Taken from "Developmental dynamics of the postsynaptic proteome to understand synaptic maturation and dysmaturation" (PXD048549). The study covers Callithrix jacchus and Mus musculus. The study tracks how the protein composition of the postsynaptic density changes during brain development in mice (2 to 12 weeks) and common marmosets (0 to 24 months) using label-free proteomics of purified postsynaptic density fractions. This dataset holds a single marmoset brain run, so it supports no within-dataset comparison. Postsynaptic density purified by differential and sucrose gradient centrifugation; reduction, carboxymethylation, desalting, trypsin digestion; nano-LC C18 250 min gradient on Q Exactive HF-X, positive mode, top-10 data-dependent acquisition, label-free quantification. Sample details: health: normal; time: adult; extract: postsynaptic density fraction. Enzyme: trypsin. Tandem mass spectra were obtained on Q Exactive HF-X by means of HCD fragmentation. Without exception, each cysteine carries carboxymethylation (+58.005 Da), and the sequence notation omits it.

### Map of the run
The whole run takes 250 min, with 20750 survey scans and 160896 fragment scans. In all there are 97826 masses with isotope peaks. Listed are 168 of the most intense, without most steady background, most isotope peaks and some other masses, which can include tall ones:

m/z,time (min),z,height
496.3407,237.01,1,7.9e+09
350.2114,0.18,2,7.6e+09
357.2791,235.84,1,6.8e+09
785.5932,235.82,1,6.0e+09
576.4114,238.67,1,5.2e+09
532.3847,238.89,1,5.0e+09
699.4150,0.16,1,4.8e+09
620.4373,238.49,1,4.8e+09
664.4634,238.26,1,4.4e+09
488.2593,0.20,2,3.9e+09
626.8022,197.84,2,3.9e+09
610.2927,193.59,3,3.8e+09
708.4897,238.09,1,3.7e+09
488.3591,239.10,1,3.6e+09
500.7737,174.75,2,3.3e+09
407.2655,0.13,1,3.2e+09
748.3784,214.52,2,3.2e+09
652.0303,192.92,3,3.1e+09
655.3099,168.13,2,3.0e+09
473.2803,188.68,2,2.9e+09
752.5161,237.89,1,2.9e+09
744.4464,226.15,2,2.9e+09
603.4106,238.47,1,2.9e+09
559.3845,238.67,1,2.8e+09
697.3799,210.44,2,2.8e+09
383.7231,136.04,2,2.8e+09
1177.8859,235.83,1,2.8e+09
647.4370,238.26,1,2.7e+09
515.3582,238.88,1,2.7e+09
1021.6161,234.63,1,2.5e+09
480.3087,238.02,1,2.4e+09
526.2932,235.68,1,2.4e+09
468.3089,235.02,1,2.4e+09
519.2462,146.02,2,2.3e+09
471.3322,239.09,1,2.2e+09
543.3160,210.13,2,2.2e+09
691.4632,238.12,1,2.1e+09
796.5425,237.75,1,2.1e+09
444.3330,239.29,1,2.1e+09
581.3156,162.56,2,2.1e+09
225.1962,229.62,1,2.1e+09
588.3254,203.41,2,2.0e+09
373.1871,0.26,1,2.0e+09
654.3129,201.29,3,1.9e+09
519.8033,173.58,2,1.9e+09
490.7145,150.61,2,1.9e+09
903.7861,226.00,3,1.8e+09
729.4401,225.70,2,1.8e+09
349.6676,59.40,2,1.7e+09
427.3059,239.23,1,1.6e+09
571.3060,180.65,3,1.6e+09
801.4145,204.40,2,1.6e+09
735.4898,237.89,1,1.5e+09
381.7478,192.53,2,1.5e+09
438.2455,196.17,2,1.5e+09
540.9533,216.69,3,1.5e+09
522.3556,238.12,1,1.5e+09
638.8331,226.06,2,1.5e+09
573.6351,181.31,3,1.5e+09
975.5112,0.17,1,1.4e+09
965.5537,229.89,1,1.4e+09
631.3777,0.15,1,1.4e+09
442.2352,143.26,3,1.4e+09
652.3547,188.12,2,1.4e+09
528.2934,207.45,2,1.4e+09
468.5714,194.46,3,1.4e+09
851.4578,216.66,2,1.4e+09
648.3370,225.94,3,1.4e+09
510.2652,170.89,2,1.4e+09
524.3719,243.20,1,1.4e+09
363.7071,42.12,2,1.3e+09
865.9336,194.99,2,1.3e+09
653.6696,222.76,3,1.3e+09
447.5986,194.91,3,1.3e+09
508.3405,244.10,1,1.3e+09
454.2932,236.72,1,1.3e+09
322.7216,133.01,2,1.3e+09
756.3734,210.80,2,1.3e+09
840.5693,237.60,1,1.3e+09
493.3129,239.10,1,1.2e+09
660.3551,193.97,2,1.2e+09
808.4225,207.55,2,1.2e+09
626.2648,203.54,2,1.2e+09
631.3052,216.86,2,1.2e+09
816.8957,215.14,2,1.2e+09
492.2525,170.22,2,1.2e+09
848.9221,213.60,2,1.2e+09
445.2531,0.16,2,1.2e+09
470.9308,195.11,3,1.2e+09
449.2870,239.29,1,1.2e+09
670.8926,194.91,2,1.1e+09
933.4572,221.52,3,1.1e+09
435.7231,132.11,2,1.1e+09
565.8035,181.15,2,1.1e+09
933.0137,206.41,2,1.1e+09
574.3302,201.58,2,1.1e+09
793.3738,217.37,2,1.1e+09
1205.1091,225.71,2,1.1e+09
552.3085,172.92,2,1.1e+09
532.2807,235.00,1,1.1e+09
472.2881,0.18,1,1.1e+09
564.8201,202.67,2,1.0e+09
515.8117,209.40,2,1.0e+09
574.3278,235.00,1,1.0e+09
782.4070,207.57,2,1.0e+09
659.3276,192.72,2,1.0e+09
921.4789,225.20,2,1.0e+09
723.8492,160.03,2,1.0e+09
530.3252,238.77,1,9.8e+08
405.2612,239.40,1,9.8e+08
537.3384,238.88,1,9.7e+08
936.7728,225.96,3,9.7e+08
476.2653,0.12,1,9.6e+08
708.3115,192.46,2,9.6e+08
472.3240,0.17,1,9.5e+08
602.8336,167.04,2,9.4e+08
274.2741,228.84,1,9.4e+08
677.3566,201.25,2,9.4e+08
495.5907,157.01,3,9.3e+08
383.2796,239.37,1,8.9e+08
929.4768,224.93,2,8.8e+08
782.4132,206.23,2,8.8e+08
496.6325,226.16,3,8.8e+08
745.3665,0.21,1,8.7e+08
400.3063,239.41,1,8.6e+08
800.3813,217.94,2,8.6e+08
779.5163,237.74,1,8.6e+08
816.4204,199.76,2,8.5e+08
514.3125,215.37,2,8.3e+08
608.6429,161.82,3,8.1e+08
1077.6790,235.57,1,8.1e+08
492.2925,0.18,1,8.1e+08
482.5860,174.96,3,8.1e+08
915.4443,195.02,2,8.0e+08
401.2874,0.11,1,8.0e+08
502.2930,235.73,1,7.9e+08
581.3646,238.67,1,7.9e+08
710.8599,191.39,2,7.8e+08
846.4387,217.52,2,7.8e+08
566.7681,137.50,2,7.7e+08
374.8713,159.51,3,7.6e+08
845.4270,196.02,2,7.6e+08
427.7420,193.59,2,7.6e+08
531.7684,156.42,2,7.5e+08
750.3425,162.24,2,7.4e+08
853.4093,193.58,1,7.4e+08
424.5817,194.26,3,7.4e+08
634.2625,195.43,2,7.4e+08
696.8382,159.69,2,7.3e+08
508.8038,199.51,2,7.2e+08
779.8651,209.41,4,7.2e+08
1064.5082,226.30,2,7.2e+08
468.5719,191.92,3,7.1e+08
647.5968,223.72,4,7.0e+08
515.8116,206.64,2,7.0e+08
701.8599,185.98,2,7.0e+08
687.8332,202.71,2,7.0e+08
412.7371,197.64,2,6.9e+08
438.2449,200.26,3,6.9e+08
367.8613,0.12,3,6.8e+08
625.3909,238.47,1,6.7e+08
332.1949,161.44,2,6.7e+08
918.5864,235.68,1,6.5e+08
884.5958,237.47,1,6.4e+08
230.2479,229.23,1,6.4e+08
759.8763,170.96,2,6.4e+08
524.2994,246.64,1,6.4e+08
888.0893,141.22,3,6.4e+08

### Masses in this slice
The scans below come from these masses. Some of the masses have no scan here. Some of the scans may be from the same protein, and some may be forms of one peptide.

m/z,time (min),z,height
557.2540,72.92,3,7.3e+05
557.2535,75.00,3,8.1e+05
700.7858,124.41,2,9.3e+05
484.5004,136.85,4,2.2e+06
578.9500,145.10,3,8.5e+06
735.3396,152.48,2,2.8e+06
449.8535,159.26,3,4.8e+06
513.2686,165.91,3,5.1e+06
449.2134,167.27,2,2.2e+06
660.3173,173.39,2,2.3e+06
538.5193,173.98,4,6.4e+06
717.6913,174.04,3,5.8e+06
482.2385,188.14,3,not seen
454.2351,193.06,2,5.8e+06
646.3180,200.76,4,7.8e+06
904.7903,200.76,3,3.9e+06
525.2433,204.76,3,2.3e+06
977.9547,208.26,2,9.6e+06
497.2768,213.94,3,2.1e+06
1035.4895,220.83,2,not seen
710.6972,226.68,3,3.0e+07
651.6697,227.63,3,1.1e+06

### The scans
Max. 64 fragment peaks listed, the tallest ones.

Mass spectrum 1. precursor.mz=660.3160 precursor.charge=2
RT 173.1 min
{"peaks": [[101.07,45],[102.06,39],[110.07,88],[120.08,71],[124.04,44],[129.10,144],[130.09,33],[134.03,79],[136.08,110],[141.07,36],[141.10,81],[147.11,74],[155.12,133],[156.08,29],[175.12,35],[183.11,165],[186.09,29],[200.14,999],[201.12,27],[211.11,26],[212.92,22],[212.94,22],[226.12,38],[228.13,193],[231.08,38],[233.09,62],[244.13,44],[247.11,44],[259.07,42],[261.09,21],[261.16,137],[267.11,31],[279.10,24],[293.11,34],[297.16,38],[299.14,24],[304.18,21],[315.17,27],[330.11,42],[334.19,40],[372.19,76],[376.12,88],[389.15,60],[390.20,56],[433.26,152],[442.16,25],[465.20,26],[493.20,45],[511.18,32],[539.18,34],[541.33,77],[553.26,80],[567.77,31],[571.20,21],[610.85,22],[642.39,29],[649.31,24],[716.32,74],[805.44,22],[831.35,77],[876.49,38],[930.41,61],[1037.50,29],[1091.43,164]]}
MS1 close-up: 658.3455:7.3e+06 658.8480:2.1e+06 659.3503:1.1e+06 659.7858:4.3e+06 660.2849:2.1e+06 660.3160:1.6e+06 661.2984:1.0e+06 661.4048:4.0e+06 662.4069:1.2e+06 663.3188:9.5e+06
Fragment annotation:
147.11: y1
541.33: y5
642.39: y6
805.44: y7
876.49: y8
1037.50: y9
567.77: y10^2+
186.09: b2
129.10: y1-H2O
130.09: y1-NH3
136.08: Y immonium
Candidates, best first:
#1 ANPCAYTPPSLK, 90%

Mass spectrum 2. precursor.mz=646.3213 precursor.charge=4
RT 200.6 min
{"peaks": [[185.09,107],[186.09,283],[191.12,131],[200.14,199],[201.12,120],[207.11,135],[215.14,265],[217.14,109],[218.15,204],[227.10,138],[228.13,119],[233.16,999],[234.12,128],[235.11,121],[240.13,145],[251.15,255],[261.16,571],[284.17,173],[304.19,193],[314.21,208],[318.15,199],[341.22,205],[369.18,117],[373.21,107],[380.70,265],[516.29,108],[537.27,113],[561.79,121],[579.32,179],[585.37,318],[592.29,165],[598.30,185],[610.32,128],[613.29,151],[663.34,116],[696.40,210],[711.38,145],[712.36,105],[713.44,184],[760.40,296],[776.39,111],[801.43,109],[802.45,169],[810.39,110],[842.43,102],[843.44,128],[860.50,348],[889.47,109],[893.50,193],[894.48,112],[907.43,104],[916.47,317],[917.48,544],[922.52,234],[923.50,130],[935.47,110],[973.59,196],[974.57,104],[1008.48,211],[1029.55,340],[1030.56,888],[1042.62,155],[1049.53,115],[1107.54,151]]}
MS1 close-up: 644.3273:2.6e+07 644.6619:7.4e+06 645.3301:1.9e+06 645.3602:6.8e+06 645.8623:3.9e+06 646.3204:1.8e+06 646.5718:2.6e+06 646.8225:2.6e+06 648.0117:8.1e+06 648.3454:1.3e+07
Fragment annotation:
284.17: y2
598.30: b5
711.38: b6
935.47: b8-H2O
Candidates, best first:
#1 LAHEFLQNFCAGNQQNQALLHK, 60%
#2 another sequence or form, 40%

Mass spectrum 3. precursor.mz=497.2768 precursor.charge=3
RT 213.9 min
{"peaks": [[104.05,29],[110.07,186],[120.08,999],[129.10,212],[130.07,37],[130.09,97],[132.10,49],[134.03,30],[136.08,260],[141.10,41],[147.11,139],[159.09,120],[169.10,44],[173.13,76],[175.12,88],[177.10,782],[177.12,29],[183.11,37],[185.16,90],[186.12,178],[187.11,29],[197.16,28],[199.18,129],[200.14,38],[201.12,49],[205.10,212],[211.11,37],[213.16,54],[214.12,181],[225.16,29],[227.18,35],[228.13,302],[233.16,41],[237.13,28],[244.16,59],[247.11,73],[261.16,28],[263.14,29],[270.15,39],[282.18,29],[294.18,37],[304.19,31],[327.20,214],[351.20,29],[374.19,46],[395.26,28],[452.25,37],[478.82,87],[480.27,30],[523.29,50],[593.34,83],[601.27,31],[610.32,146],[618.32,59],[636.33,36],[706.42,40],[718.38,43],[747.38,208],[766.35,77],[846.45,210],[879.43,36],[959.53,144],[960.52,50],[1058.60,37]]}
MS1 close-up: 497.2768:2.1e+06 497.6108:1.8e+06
Fragment annotation:
147.11: y1
294.18: y2
351.20: y3
452.25: y4
523.29: y5
610.32: y6
747.38: y7
374.19: y7^2+
846.45: y8
959.53: y9
480.27: y9^2+
1058.60: y10
205.10: b2
129.10: y1-H2O
130.09: y1-NH3
177.10: a2
185.16: internal VI-CO
186.12: internal NV-CO
200.14: internal LN-CO
213.16: internal VI
214.12: internal NV
228.13: internal LN
233.16: internal FL-CO
237.13: internal VH
261.16: internal FL
327.20: internal LNV
110.07: H immonium
120.08: F immonium
Candidates, best first:
#1 GFLNVIVHSATGFK, 99%

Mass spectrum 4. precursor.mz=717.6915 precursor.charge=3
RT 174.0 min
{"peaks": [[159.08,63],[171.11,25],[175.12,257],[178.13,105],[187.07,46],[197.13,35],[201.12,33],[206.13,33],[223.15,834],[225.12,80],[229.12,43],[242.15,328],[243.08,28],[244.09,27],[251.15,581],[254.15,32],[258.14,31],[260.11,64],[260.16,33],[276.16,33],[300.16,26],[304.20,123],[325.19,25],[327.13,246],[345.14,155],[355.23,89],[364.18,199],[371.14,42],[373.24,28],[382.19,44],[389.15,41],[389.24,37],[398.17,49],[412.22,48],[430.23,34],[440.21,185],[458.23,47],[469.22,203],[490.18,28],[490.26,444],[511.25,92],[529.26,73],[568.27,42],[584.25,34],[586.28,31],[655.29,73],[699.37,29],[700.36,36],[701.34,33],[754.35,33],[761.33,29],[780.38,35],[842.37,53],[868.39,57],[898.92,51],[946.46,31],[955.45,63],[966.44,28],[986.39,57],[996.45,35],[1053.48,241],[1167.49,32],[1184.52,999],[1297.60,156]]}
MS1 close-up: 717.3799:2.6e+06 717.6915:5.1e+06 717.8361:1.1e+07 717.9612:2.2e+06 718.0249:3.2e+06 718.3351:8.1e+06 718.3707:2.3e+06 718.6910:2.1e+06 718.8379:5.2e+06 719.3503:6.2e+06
Fragment annotation:
276.16: y2
389.24: y3
842.37: y14^2+
898.92: y15^2+
955.45: y16^2+
242.15: b2
355.23: b3
258.14: y2-H2O
761.33: y12-H2O^2+
946.46: y16-H2O^2+
225.12: b2-NH3
Candidates, best first:
#1 LQLLSGEHRPEDEEELEK, 90%
Likely co-fragmented peptide: HIMGQNVADYMR (2+), giving y1 175.12, b2 251.15, b3 382.19, y3 469.22, y5 655.29, y6 754.35, b7 780.38, y7 868.39, b9 966.44, y8 996.45, y9 1053.48, y10 1184.52, y11 1297.60

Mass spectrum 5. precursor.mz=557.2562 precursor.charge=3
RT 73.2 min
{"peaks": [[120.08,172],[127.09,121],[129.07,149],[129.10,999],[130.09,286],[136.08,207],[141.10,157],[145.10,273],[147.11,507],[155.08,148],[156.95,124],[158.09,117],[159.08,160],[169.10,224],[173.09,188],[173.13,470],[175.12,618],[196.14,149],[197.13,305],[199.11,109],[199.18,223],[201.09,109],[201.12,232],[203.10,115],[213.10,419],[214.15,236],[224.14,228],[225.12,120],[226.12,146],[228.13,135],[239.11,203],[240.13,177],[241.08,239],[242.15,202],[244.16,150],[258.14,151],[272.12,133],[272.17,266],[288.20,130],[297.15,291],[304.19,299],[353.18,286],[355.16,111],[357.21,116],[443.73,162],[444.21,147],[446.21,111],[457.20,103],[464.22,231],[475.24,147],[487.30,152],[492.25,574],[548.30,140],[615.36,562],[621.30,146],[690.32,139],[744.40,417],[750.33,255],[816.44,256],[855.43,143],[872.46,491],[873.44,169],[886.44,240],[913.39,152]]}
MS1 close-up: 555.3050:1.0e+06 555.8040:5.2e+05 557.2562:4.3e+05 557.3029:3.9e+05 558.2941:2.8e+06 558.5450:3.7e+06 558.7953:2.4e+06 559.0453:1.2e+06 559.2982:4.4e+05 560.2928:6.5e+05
Fragment annotation:
175.12: y1
492.25: y4
621.30: y5
750.33: y6
239.11: b2
464.22: b5
690.32: b7
158.09: y1-NH3
446.21: b5-H2O
136.08: Y immonium
Candidates, best first:
#1 HTPAGPETEEEPYGR, 99%
Likely co-fragmented peptide: QLQEGAAQLR (2+), giving b2 242.15, y2 288.20, y4 487.30, y6 615.36, y7 744.40, y8 872.46

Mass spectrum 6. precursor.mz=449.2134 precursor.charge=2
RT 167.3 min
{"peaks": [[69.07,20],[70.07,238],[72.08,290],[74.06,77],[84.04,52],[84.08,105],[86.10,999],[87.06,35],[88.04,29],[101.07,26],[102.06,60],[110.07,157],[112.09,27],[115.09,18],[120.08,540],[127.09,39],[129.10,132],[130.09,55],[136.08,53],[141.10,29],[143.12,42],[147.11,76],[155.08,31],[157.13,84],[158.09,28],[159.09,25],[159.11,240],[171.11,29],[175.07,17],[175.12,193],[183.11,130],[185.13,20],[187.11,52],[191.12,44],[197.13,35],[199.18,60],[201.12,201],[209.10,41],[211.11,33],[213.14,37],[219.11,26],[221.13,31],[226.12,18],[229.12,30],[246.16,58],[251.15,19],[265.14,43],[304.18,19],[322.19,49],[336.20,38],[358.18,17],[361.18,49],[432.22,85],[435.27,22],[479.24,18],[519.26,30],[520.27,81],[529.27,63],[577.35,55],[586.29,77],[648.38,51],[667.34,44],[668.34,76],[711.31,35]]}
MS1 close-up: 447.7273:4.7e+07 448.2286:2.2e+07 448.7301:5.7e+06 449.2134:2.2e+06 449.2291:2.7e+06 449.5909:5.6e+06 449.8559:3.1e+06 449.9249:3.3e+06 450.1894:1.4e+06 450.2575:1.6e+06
Fragment annotation:
175.12: y1
435.27: y3
711.31: y5
187.11: b2
158.09: y1-NH3
159.11: a2
72.08: V immonium
86.10: L/I immonium
88.04: D immonium
112.09: R-NH3 immonium
120.08: F immonium
Candidates, best first:
#1 SVDCFLR, 60%
#2 another sequence or form, 40%

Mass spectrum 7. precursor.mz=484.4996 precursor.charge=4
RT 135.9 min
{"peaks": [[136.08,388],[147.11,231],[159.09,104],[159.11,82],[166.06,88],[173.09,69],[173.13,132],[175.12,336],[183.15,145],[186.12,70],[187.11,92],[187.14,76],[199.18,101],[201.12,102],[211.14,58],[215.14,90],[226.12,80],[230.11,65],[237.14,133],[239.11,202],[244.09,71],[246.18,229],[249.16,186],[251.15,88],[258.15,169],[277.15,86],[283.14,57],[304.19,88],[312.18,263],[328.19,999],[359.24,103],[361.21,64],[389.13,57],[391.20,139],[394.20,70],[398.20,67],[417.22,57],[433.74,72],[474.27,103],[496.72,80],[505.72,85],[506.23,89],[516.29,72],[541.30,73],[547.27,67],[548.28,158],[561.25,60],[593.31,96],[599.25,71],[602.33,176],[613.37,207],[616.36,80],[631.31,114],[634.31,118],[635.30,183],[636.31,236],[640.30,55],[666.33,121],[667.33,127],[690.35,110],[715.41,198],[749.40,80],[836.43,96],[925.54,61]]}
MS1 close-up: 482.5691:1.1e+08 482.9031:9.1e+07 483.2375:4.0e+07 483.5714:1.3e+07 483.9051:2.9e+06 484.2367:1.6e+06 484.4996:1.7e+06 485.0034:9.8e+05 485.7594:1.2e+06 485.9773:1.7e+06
Fragment annotation:
175.12: y1
359.24: y3
474.27: y4
602.33: y5
715.41: y6
925.54: y8
239.11: b2
505.72: b9^2+
667.33: b12^2+
496.72: b9-H2O^2+
506.23: b9^2+ iso1
Candidates, best first:
#1 HTPTSHPDHPLLQDALR, 90%

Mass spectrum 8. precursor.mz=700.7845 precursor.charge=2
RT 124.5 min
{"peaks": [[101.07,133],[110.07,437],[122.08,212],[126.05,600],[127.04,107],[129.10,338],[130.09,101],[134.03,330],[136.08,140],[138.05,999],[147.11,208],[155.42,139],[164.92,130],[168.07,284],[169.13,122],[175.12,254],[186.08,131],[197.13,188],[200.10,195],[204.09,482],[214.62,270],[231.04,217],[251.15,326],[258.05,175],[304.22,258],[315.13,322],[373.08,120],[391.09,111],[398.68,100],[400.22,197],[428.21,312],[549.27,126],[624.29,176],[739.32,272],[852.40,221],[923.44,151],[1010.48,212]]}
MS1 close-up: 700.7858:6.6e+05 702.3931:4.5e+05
Fragment annotation:
147.11: y1
624.29: y5
739.32: y6
852.40: y7
923.44: y8
1010.48: y9
391.09: b3
129.10: y1-H2O
130.09: y1-NH3
258.05: b2-H2O
373.08: b3-H2O
134.03: a1
136.08: Y immonium
Candidates, best first:
#1 CNDSALDYNEAK, 99%

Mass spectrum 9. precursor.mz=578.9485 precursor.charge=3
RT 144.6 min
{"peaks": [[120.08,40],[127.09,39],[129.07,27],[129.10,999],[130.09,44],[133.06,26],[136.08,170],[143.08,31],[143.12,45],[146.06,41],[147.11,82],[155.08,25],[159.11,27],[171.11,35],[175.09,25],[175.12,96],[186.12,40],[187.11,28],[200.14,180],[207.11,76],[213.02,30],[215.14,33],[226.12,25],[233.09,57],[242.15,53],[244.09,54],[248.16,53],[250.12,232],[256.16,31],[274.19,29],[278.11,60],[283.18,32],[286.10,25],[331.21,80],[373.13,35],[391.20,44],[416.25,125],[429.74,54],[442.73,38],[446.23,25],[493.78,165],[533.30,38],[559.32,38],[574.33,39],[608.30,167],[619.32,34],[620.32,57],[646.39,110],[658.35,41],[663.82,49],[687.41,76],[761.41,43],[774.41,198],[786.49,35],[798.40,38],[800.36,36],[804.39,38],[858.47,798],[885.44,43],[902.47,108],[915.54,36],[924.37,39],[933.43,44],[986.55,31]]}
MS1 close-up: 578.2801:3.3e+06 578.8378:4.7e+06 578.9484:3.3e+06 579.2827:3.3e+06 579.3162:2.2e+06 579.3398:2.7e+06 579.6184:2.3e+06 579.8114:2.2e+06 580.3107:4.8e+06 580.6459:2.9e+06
Fragment annotation:
147.11: y1
248.16: y2
416.25: y4
804.39: y7
933.43: y8
608.30: y11^2+
278.11: b2
391.20: b3
129.10: y1-H2O
130.09: y1-NH3
663.82: y12-H2O^2+
250.12: a2
283.18: internal PGK
136.08: Y immonium
Candidates, best first:
#1 NYLEPGKECVQPATK, 99%
Likely co-fragmented peptide: AAIQSQLDGVR (2+), giving b2 143.08, y1 175.12, b3 256.16, y2 274.19, y3 331.21, y5 559.32, y7 774.41, y8 902.47

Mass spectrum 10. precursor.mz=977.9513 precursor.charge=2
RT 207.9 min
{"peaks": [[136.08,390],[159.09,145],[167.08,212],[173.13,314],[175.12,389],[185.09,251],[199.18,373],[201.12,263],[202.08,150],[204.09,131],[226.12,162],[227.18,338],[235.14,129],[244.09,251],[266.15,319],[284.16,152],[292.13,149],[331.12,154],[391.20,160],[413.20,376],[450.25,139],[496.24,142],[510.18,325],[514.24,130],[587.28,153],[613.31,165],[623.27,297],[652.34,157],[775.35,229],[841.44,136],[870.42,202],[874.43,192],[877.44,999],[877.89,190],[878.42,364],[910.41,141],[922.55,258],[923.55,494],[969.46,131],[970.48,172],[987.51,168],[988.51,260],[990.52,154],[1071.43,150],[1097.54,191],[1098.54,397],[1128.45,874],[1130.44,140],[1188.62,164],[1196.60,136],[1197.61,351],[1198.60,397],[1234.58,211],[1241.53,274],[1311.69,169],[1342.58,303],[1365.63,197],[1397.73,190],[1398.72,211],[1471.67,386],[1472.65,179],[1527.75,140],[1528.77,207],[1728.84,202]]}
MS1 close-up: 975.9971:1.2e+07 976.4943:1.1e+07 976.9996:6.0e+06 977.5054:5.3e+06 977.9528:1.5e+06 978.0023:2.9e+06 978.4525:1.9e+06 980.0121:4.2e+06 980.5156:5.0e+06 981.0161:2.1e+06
Fragment annotation:
510.18: y4
623.27: y5
910.41: y8
1071.43: y9
1128.45: y10
1241.53: y11
1342.58: y12
877.89: y16^2+
201.12: b2
613.31: b6
173.13: a2
266.15: internal PSV-H2O
284.16: internal PSV
413.20: internal PSVE
514.24: internal PSVET
Candidates, best first:
#1 SLPSVETLGCTSVICSDK, 65%
#2 SLPSEVTLGCTSVICSDK, 25%
The peaks leave doubt about the order of one residue pair.

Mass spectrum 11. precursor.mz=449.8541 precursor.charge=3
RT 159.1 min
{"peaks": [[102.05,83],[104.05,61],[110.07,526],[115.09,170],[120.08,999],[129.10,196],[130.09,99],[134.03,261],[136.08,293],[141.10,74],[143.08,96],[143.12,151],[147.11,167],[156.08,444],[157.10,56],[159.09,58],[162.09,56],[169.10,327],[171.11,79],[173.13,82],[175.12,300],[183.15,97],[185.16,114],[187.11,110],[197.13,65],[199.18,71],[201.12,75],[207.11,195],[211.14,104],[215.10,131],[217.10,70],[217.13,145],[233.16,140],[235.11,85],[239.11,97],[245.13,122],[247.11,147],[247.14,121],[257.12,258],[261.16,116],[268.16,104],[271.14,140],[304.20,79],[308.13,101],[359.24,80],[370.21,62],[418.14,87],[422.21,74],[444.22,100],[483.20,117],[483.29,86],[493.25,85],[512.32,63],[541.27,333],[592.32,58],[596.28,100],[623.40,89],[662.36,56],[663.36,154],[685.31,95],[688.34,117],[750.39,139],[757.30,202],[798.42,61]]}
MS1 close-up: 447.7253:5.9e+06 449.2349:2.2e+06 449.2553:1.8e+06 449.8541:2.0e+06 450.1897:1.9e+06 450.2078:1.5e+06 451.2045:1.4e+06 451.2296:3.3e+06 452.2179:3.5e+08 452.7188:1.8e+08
Fragment annotation:
156.08: y1
257.12: y2
418.14: y3
171.11: b2
422.21: b4
239.11: y2-H2O
143.12: a2
110.07: H immonium
136.08: Y immonium
Candidates, best first:
#1 GLHNLCAYCTH, 75%
#2 another sequence or form, 25%

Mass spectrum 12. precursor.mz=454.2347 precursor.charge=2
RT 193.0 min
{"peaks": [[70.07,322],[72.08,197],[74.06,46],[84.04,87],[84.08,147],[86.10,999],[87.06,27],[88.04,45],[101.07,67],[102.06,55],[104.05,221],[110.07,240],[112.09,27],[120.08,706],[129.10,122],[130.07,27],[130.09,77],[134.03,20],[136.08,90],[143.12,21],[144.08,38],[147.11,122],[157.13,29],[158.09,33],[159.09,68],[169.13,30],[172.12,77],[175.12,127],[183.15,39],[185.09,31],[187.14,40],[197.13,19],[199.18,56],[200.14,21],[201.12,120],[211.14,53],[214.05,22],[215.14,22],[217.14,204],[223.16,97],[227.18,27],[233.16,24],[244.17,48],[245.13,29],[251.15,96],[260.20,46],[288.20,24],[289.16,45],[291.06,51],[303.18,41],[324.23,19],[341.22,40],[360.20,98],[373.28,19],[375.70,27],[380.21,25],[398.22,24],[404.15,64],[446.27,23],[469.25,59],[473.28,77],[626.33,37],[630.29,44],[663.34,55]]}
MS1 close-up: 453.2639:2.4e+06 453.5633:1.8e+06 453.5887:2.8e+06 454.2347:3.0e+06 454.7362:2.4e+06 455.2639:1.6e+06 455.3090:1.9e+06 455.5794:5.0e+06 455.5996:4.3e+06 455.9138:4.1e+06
Fragment annotation:
147.11: y1
260.20: y2
373.28: y3
663.34: y5
245.13: b2
129.10: y1-H2O
130.09: y1-NH3
217.14: a2
404.15: internal LCE
84.04: E-H2O immonium
84.08: K-NH3 immonium
86.10: L/I immonium
102.06: E immonium
104.05: M immonium
Candidates, best first:
#1 MLCEILK, 95%

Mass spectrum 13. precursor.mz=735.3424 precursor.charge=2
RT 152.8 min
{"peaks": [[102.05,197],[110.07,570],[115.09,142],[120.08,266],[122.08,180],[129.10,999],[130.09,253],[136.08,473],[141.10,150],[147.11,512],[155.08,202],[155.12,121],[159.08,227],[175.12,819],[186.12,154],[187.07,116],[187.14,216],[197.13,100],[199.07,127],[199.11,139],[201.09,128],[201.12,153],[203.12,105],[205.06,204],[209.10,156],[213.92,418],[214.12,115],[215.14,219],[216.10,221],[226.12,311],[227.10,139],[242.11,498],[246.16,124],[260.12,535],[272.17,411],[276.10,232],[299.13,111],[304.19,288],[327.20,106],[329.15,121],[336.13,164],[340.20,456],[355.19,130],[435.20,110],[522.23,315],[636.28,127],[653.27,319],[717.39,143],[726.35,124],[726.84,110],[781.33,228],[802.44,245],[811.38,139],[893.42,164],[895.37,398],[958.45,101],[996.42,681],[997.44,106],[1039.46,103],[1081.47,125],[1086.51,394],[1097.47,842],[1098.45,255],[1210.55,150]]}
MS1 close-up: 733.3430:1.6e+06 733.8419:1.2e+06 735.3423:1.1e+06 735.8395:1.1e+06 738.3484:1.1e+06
Fragment annotation:
175.12: y1
336.13: y2
435.20: y3
522.23: y4
653.27: y5
781.33: y6
895.37: y7
996.42: y8
1097.47: y9
1210.55: y10
159.08: b2
260.12: b3
242.11: b3-H2O
355.19: b4-H2O
Candidates, best first:
#1 TGTLTTNQMSVCR, 99%

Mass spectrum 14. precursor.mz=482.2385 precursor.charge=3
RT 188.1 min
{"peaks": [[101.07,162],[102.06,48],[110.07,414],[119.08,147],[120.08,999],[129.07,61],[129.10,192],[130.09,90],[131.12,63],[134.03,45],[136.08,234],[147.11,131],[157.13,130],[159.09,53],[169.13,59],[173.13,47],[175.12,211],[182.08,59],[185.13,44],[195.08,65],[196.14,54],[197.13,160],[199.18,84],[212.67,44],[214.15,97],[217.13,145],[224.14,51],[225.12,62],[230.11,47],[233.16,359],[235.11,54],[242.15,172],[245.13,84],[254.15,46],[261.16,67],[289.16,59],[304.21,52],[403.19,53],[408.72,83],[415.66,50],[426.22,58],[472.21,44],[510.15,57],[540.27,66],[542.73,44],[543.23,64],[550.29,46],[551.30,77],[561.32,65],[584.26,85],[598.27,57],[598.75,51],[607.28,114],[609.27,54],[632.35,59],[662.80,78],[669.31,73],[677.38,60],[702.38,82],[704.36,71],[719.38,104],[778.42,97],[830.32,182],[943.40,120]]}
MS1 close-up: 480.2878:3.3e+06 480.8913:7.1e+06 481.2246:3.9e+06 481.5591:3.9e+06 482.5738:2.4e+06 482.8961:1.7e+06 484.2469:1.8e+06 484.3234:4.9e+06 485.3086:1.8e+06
Fragment annotation:
175.12: y1
289.16: y2
426.22: y3
540.27: y4
669.31: y5
830.32: y6
415.66: y6^2+
943.40: y7
472.21: y7^2+
261.16: b2
584.26: y9-NH3^2+
233.16: a2
214.15: internal LQ-CO
242.15: internal LQ
101.07: Q immonium
102.06: E immonium
110.07: H immonium
120.08: F immonium
Candidates, best first:
#1 FLQLLCENHNR, 99%

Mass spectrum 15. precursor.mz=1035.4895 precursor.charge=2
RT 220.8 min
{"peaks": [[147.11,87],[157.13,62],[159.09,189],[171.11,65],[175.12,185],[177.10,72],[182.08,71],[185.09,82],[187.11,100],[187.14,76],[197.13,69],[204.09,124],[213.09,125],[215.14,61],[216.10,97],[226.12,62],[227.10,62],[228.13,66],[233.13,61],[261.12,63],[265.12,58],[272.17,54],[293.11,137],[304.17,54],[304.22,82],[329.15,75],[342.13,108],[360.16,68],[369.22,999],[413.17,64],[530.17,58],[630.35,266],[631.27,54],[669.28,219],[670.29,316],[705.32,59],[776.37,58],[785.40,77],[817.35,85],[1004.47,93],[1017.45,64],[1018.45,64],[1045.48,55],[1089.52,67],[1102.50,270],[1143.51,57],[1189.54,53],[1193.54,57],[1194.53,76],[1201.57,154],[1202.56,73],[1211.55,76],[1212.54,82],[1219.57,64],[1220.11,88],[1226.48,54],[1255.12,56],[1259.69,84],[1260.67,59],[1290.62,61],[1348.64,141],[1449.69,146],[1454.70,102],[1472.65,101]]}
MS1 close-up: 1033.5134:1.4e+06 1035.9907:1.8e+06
Fragment annotation:
175.12: y1
272.17: y2
369.22: y3
785.40: y7
1045.48: y9
1102.50: y10
1201.57: y11
1348.64: y12
1449.69: y13
293.11: b2
265.12: a2
360.16: internal MLD
Candidates, best first:
#1 YETNLTFVGCVGMLDPPR, 99%

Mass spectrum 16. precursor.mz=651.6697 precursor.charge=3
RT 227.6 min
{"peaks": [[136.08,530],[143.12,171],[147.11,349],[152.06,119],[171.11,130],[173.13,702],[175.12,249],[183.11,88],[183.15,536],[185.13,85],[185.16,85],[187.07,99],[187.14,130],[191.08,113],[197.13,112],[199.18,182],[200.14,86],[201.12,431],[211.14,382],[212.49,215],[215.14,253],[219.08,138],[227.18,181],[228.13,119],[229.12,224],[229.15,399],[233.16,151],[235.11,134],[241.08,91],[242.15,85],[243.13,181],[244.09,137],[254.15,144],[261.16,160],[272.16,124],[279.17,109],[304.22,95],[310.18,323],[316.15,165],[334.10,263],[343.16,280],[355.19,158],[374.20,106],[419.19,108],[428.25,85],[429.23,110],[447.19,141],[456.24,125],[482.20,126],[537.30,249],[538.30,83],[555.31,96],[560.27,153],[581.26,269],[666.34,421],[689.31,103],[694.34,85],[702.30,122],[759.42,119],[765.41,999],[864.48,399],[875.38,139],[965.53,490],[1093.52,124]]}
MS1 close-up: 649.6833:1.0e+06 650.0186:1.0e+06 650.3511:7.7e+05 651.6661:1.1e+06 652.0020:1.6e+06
Fragment annotation:
147.11: y1
310.18: y2
537.30: y4
666.34: y5
765.41: y6
864.48: y7
965.53: y8
219.08: b2
334.10: b3
447.19: b4
560.27: b5
689.31: b6
875.38: b8
374.20: y6-H2O^2+
191.08: a2
419.19: a4
254.15: internal GIT-H2O
272.16: internal GIT
316.15: internal SDL
343.16: internal VEN
429.23: internal SDLL
456.24: internal VENI
136.08: Y immonium
Candidates, best first:
#1 MSDLLEEGITVVENIYK, 99%

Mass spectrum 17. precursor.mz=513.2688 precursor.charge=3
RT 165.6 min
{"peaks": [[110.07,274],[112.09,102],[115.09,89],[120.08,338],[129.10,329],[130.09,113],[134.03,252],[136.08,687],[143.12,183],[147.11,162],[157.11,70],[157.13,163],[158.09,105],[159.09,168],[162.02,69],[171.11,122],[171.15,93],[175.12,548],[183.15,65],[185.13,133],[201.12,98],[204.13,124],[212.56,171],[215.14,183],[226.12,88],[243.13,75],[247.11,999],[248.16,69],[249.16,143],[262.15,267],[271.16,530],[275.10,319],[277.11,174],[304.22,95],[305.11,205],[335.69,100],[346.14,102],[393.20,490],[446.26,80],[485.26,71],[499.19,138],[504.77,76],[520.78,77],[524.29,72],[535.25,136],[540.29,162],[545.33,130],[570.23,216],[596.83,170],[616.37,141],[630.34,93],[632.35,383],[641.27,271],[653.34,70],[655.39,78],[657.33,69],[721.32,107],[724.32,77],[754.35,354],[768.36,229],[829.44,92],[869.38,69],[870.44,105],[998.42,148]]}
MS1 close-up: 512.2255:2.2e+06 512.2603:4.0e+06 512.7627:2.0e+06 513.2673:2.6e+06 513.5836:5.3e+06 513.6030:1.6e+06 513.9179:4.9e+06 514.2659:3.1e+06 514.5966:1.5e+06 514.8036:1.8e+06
Fragment annotation:
175.12: y1
655.39: y5
504.77: y8^2+
540.29: y9^2+
596.83: y10^2+
632.35: y11^2+
275.10: b2
346.14: b3
768.36: b7
157.11: y1-H2O
158.09: y1-NH3
134.03: a1
247.11: a2
110.07: H immonium
112.09: R-NH3 immonium
Candidates, best first:
#1 CLALATHDNPLRR, 99%

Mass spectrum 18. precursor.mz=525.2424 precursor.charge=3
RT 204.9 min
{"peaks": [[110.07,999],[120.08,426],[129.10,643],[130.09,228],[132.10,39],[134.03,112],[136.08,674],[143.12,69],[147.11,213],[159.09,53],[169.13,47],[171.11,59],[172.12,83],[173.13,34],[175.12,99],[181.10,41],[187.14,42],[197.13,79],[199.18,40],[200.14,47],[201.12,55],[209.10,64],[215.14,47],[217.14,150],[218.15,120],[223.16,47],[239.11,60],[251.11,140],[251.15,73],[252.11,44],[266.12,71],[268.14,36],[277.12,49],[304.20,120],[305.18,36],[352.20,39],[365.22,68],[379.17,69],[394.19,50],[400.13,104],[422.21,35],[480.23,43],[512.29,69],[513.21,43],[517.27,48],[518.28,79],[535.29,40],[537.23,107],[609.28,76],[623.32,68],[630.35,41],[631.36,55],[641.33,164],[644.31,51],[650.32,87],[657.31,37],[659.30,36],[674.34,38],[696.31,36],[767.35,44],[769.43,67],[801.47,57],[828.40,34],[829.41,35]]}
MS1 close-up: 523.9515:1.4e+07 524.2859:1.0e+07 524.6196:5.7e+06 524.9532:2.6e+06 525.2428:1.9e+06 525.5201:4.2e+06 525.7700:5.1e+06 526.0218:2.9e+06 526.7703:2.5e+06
Fragment annotation:
132.10: y1
644.31: y5
171.11: b2
422.21: b4
535.29: b5
696.31: b6
767.35: b7
518.28: b5-NH3
143.12: a2
352.20: internal THI
400.13: internal CTH
513.21: internal CTHI
110.07: H immonium
136.08: Y immonium
Candidates, best first:
#1 GLHNLCAYCTHIL, 70%
#2 another sequence or form, 30%

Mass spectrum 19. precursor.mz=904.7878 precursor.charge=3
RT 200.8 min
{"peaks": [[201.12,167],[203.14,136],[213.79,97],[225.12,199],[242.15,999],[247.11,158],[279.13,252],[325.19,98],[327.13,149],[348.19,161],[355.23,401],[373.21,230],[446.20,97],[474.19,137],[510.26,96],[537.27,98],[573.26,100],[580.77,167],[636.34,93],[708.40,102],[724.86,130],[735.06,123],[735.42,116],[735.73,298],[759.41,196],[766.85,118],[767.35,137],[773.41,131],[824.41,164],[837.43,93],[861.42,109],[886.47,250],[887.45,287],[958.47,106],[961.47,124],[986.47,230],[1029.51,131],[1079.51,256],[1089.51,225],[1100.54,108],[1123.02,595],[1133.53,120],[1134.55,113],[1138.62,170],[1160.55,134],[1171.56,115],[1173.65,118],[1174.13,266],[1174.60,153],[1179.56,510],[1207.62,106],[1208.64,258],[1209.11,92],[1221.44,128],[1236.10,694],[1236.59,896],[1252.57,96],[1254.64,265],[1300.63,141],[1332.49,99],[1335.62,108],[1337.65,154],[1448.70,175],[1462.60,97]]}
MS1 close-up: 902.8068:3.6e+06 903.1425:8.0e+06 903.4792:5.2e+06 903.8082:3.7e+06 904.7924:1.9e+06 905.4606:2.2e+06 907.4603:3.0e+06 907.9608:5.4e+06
Relative to scan 4, this peptide measures about 561.29 Da heavier. Shared peaks include scan 4's b2 and b3. Shifted by that mass, divided by the ion's charge: scan 4's y2 to 837.43 (y6 here), y14^2+ to 1123.02 (y18^2+ here), y15^2+ to 1179.56 (y19^2+ here), y16^2+ to 1236.10 (y20^2+ here).
Fragment annotation:
708.40: y5
837.43: y6
1337.65: y10
986.47: y15^2+
1079.51: y17^2+
1123.02: y18^2+
1179.56: y19^2+
1236.10: y20^2+
824.41: y20^3+
242.15: b2
355.23: b3
225.12: b2-NH3
Candidates, best first:
#1 LQLLSGEHRPEDEEELEKELYR, 90%

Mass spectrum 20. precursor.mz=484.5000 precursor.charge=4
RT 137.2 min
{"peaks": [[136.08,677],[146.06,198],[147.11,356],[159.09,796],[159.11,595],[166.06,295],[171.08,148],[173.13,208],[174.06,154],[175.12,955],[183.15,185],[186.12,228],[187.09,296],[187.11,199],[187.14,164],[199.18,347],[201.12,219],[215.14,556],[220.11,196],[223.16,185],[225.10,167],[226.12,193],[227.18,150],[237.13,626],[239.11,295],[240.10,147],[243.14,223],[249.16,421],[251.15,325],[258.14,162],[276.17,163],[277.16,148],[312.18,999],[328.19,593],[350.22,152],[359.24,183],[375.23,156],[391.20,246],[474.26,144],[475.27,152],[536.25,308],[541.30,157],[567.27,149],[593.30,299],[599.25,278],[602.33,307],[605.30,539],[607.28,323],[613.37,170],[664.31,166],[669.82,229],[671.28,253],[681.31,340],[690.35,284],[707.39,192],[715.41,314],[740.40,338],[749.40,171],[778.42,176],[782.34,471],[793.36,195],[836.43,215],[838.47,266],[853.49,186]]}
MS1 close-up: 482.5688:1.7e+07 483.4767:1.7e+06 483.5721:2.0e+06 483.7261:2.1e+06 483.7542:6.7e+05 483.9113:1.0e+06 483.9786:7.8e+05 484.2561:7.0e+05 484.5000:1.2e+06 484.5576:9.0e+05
The same precursor as scan 7. The peaks in common include scan 7's b2, y1, y3, y4, y5 and y6.
Fragment annotation:
175.12: y1
359.24: y3
474.26: y4
602.33: y5
715.41: y6
239.11: b2
Candidates, best first:
#1 HTPTSHPDHPLLQDALR, 90%

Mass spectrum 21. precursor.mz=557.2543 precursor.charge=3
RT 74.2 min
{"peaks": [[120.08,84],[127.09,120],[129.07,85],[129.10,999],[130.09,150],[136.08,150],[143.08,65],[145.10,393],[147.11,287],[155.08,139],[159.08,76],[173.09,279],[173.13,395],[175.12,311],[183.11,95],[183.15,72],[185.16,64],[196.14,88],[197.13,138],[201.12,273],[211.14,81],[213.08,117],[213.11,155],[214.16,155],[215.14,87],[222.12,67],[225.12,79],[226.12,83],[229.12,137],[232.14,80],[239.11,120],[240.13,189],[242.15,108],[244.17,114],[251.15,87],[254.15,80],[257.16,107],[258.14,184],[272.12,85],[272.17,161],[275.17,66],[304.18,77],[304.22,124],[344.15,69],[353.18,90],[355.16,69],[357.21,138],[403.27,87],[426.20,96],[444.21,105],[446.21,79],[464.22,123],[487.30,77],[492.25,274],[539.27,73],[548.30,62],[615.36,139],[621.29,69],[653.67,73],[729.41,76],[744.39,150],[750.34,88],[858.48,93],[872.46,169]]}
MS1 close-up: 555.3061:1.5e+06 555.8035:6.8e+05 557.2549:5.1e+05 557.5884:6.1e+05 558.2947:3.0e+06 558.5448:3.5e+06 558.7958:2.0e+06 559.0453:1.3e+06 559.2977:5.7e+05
The same precursor as scan 5. The peaks in common include that scan's b2, b5, y1, y4, y5 and y6.
Fragment annotation:
175.12: y1
232.14: y2
492.25: y4
621.29: y5
750.34: y6
239.11: b2
464.22: b5
446.21: b5-H2O
136.08: Y immonium
Candidates, best first:
#1 HTPAGPETEEEPYGR, 90%

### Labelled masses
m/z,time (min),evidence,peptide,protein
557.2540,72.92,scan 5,HTPAGPETEEEPYGR,MTX1
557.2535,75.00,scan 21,HTPAGPETEEEPYGR,MTX1
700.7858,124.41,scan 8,CNDSALDYNEAK,ATP2A2 (or a close relative)
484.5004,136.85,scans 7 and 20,HTPTSHPDHPLLQDALR,BCR
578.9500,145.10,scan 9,NYLEPGKECVQPATK,ATP2A2
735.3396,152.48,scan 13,TGTLTTNQMSVCR,ATP2A2 (or a close relative)
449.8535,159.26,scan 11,GLHNLCAYCTH (uncertain),"MTX1, if the peptide is right"
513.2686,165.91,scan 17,CLALATHDNPLRR,ATP2A2
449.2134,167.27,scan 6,SVDCFLR (uncertain),"STXBP3, if the peptide is right"
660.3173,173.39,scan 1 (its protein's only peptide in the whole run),ANPCAYTPPSLK,PPP1R1B (rests on one peptide)
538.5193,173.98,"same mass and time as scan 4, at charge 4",LQLLSGEHRPEDEEELEK,MTX1
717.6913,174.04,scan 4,LQLLSGEHRPEDEEELEK,MTX1
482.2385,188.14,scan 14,FLQLLCENHNR,Itpr1 (or a close relative)
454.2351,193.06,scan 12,MLCEILK,ELMO1
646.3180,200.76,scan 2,LAHEFLQNFCAGNQQNQALLHK (uncertain),"Itpr1, if the peptide is right"
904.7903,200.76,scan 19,LQLLSGEHRPEDEEELEKELYR,MTX1
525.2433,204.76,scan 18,GLHNLCAYCTHIL (uncertain),"MTX1, if the peptide is right"
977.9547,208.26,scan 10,SLPSVETLGCTSVICSDK (uncertain),"ATP2A2 (or a close relative), if the peptide is right"
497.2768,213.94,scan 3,GFLNVIVHSATGFK,BCR
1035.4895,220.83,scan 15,YETNLTFVGCVGMLDPPR,ATP2A2
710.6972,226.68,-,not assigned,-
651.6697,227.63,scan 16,MSDLLEEGITVVENIYK,STXBP3

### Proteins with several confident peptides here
- Scans 3, 7 and 20: 2 peptides of BCR activator of RhoGEF and GTPase (BCR, F7HKT7). These scans cover residues 663-679 and 911-924 of its 1271 residues.
- Scans 4, 5, 19 and 21: 3 peptides of Metaxin-1 (MTX1, A0A8I3X136). These scans cover residues 301-322 and 404-418 of its 467 residues. Scans 11 and 18 may belong here too.
- Scans 8, 9, 13, 15 and 17: 5 peptides of Calcium-transporting ATPase (ATP2A2, U3FYJ0). These scans cover residues 353-365, 420-431, 560-572, 586-603 and 989-1003 of its 1042 residues. 2 of the peptides could also come from a close relative. Scan 10 may belong here too.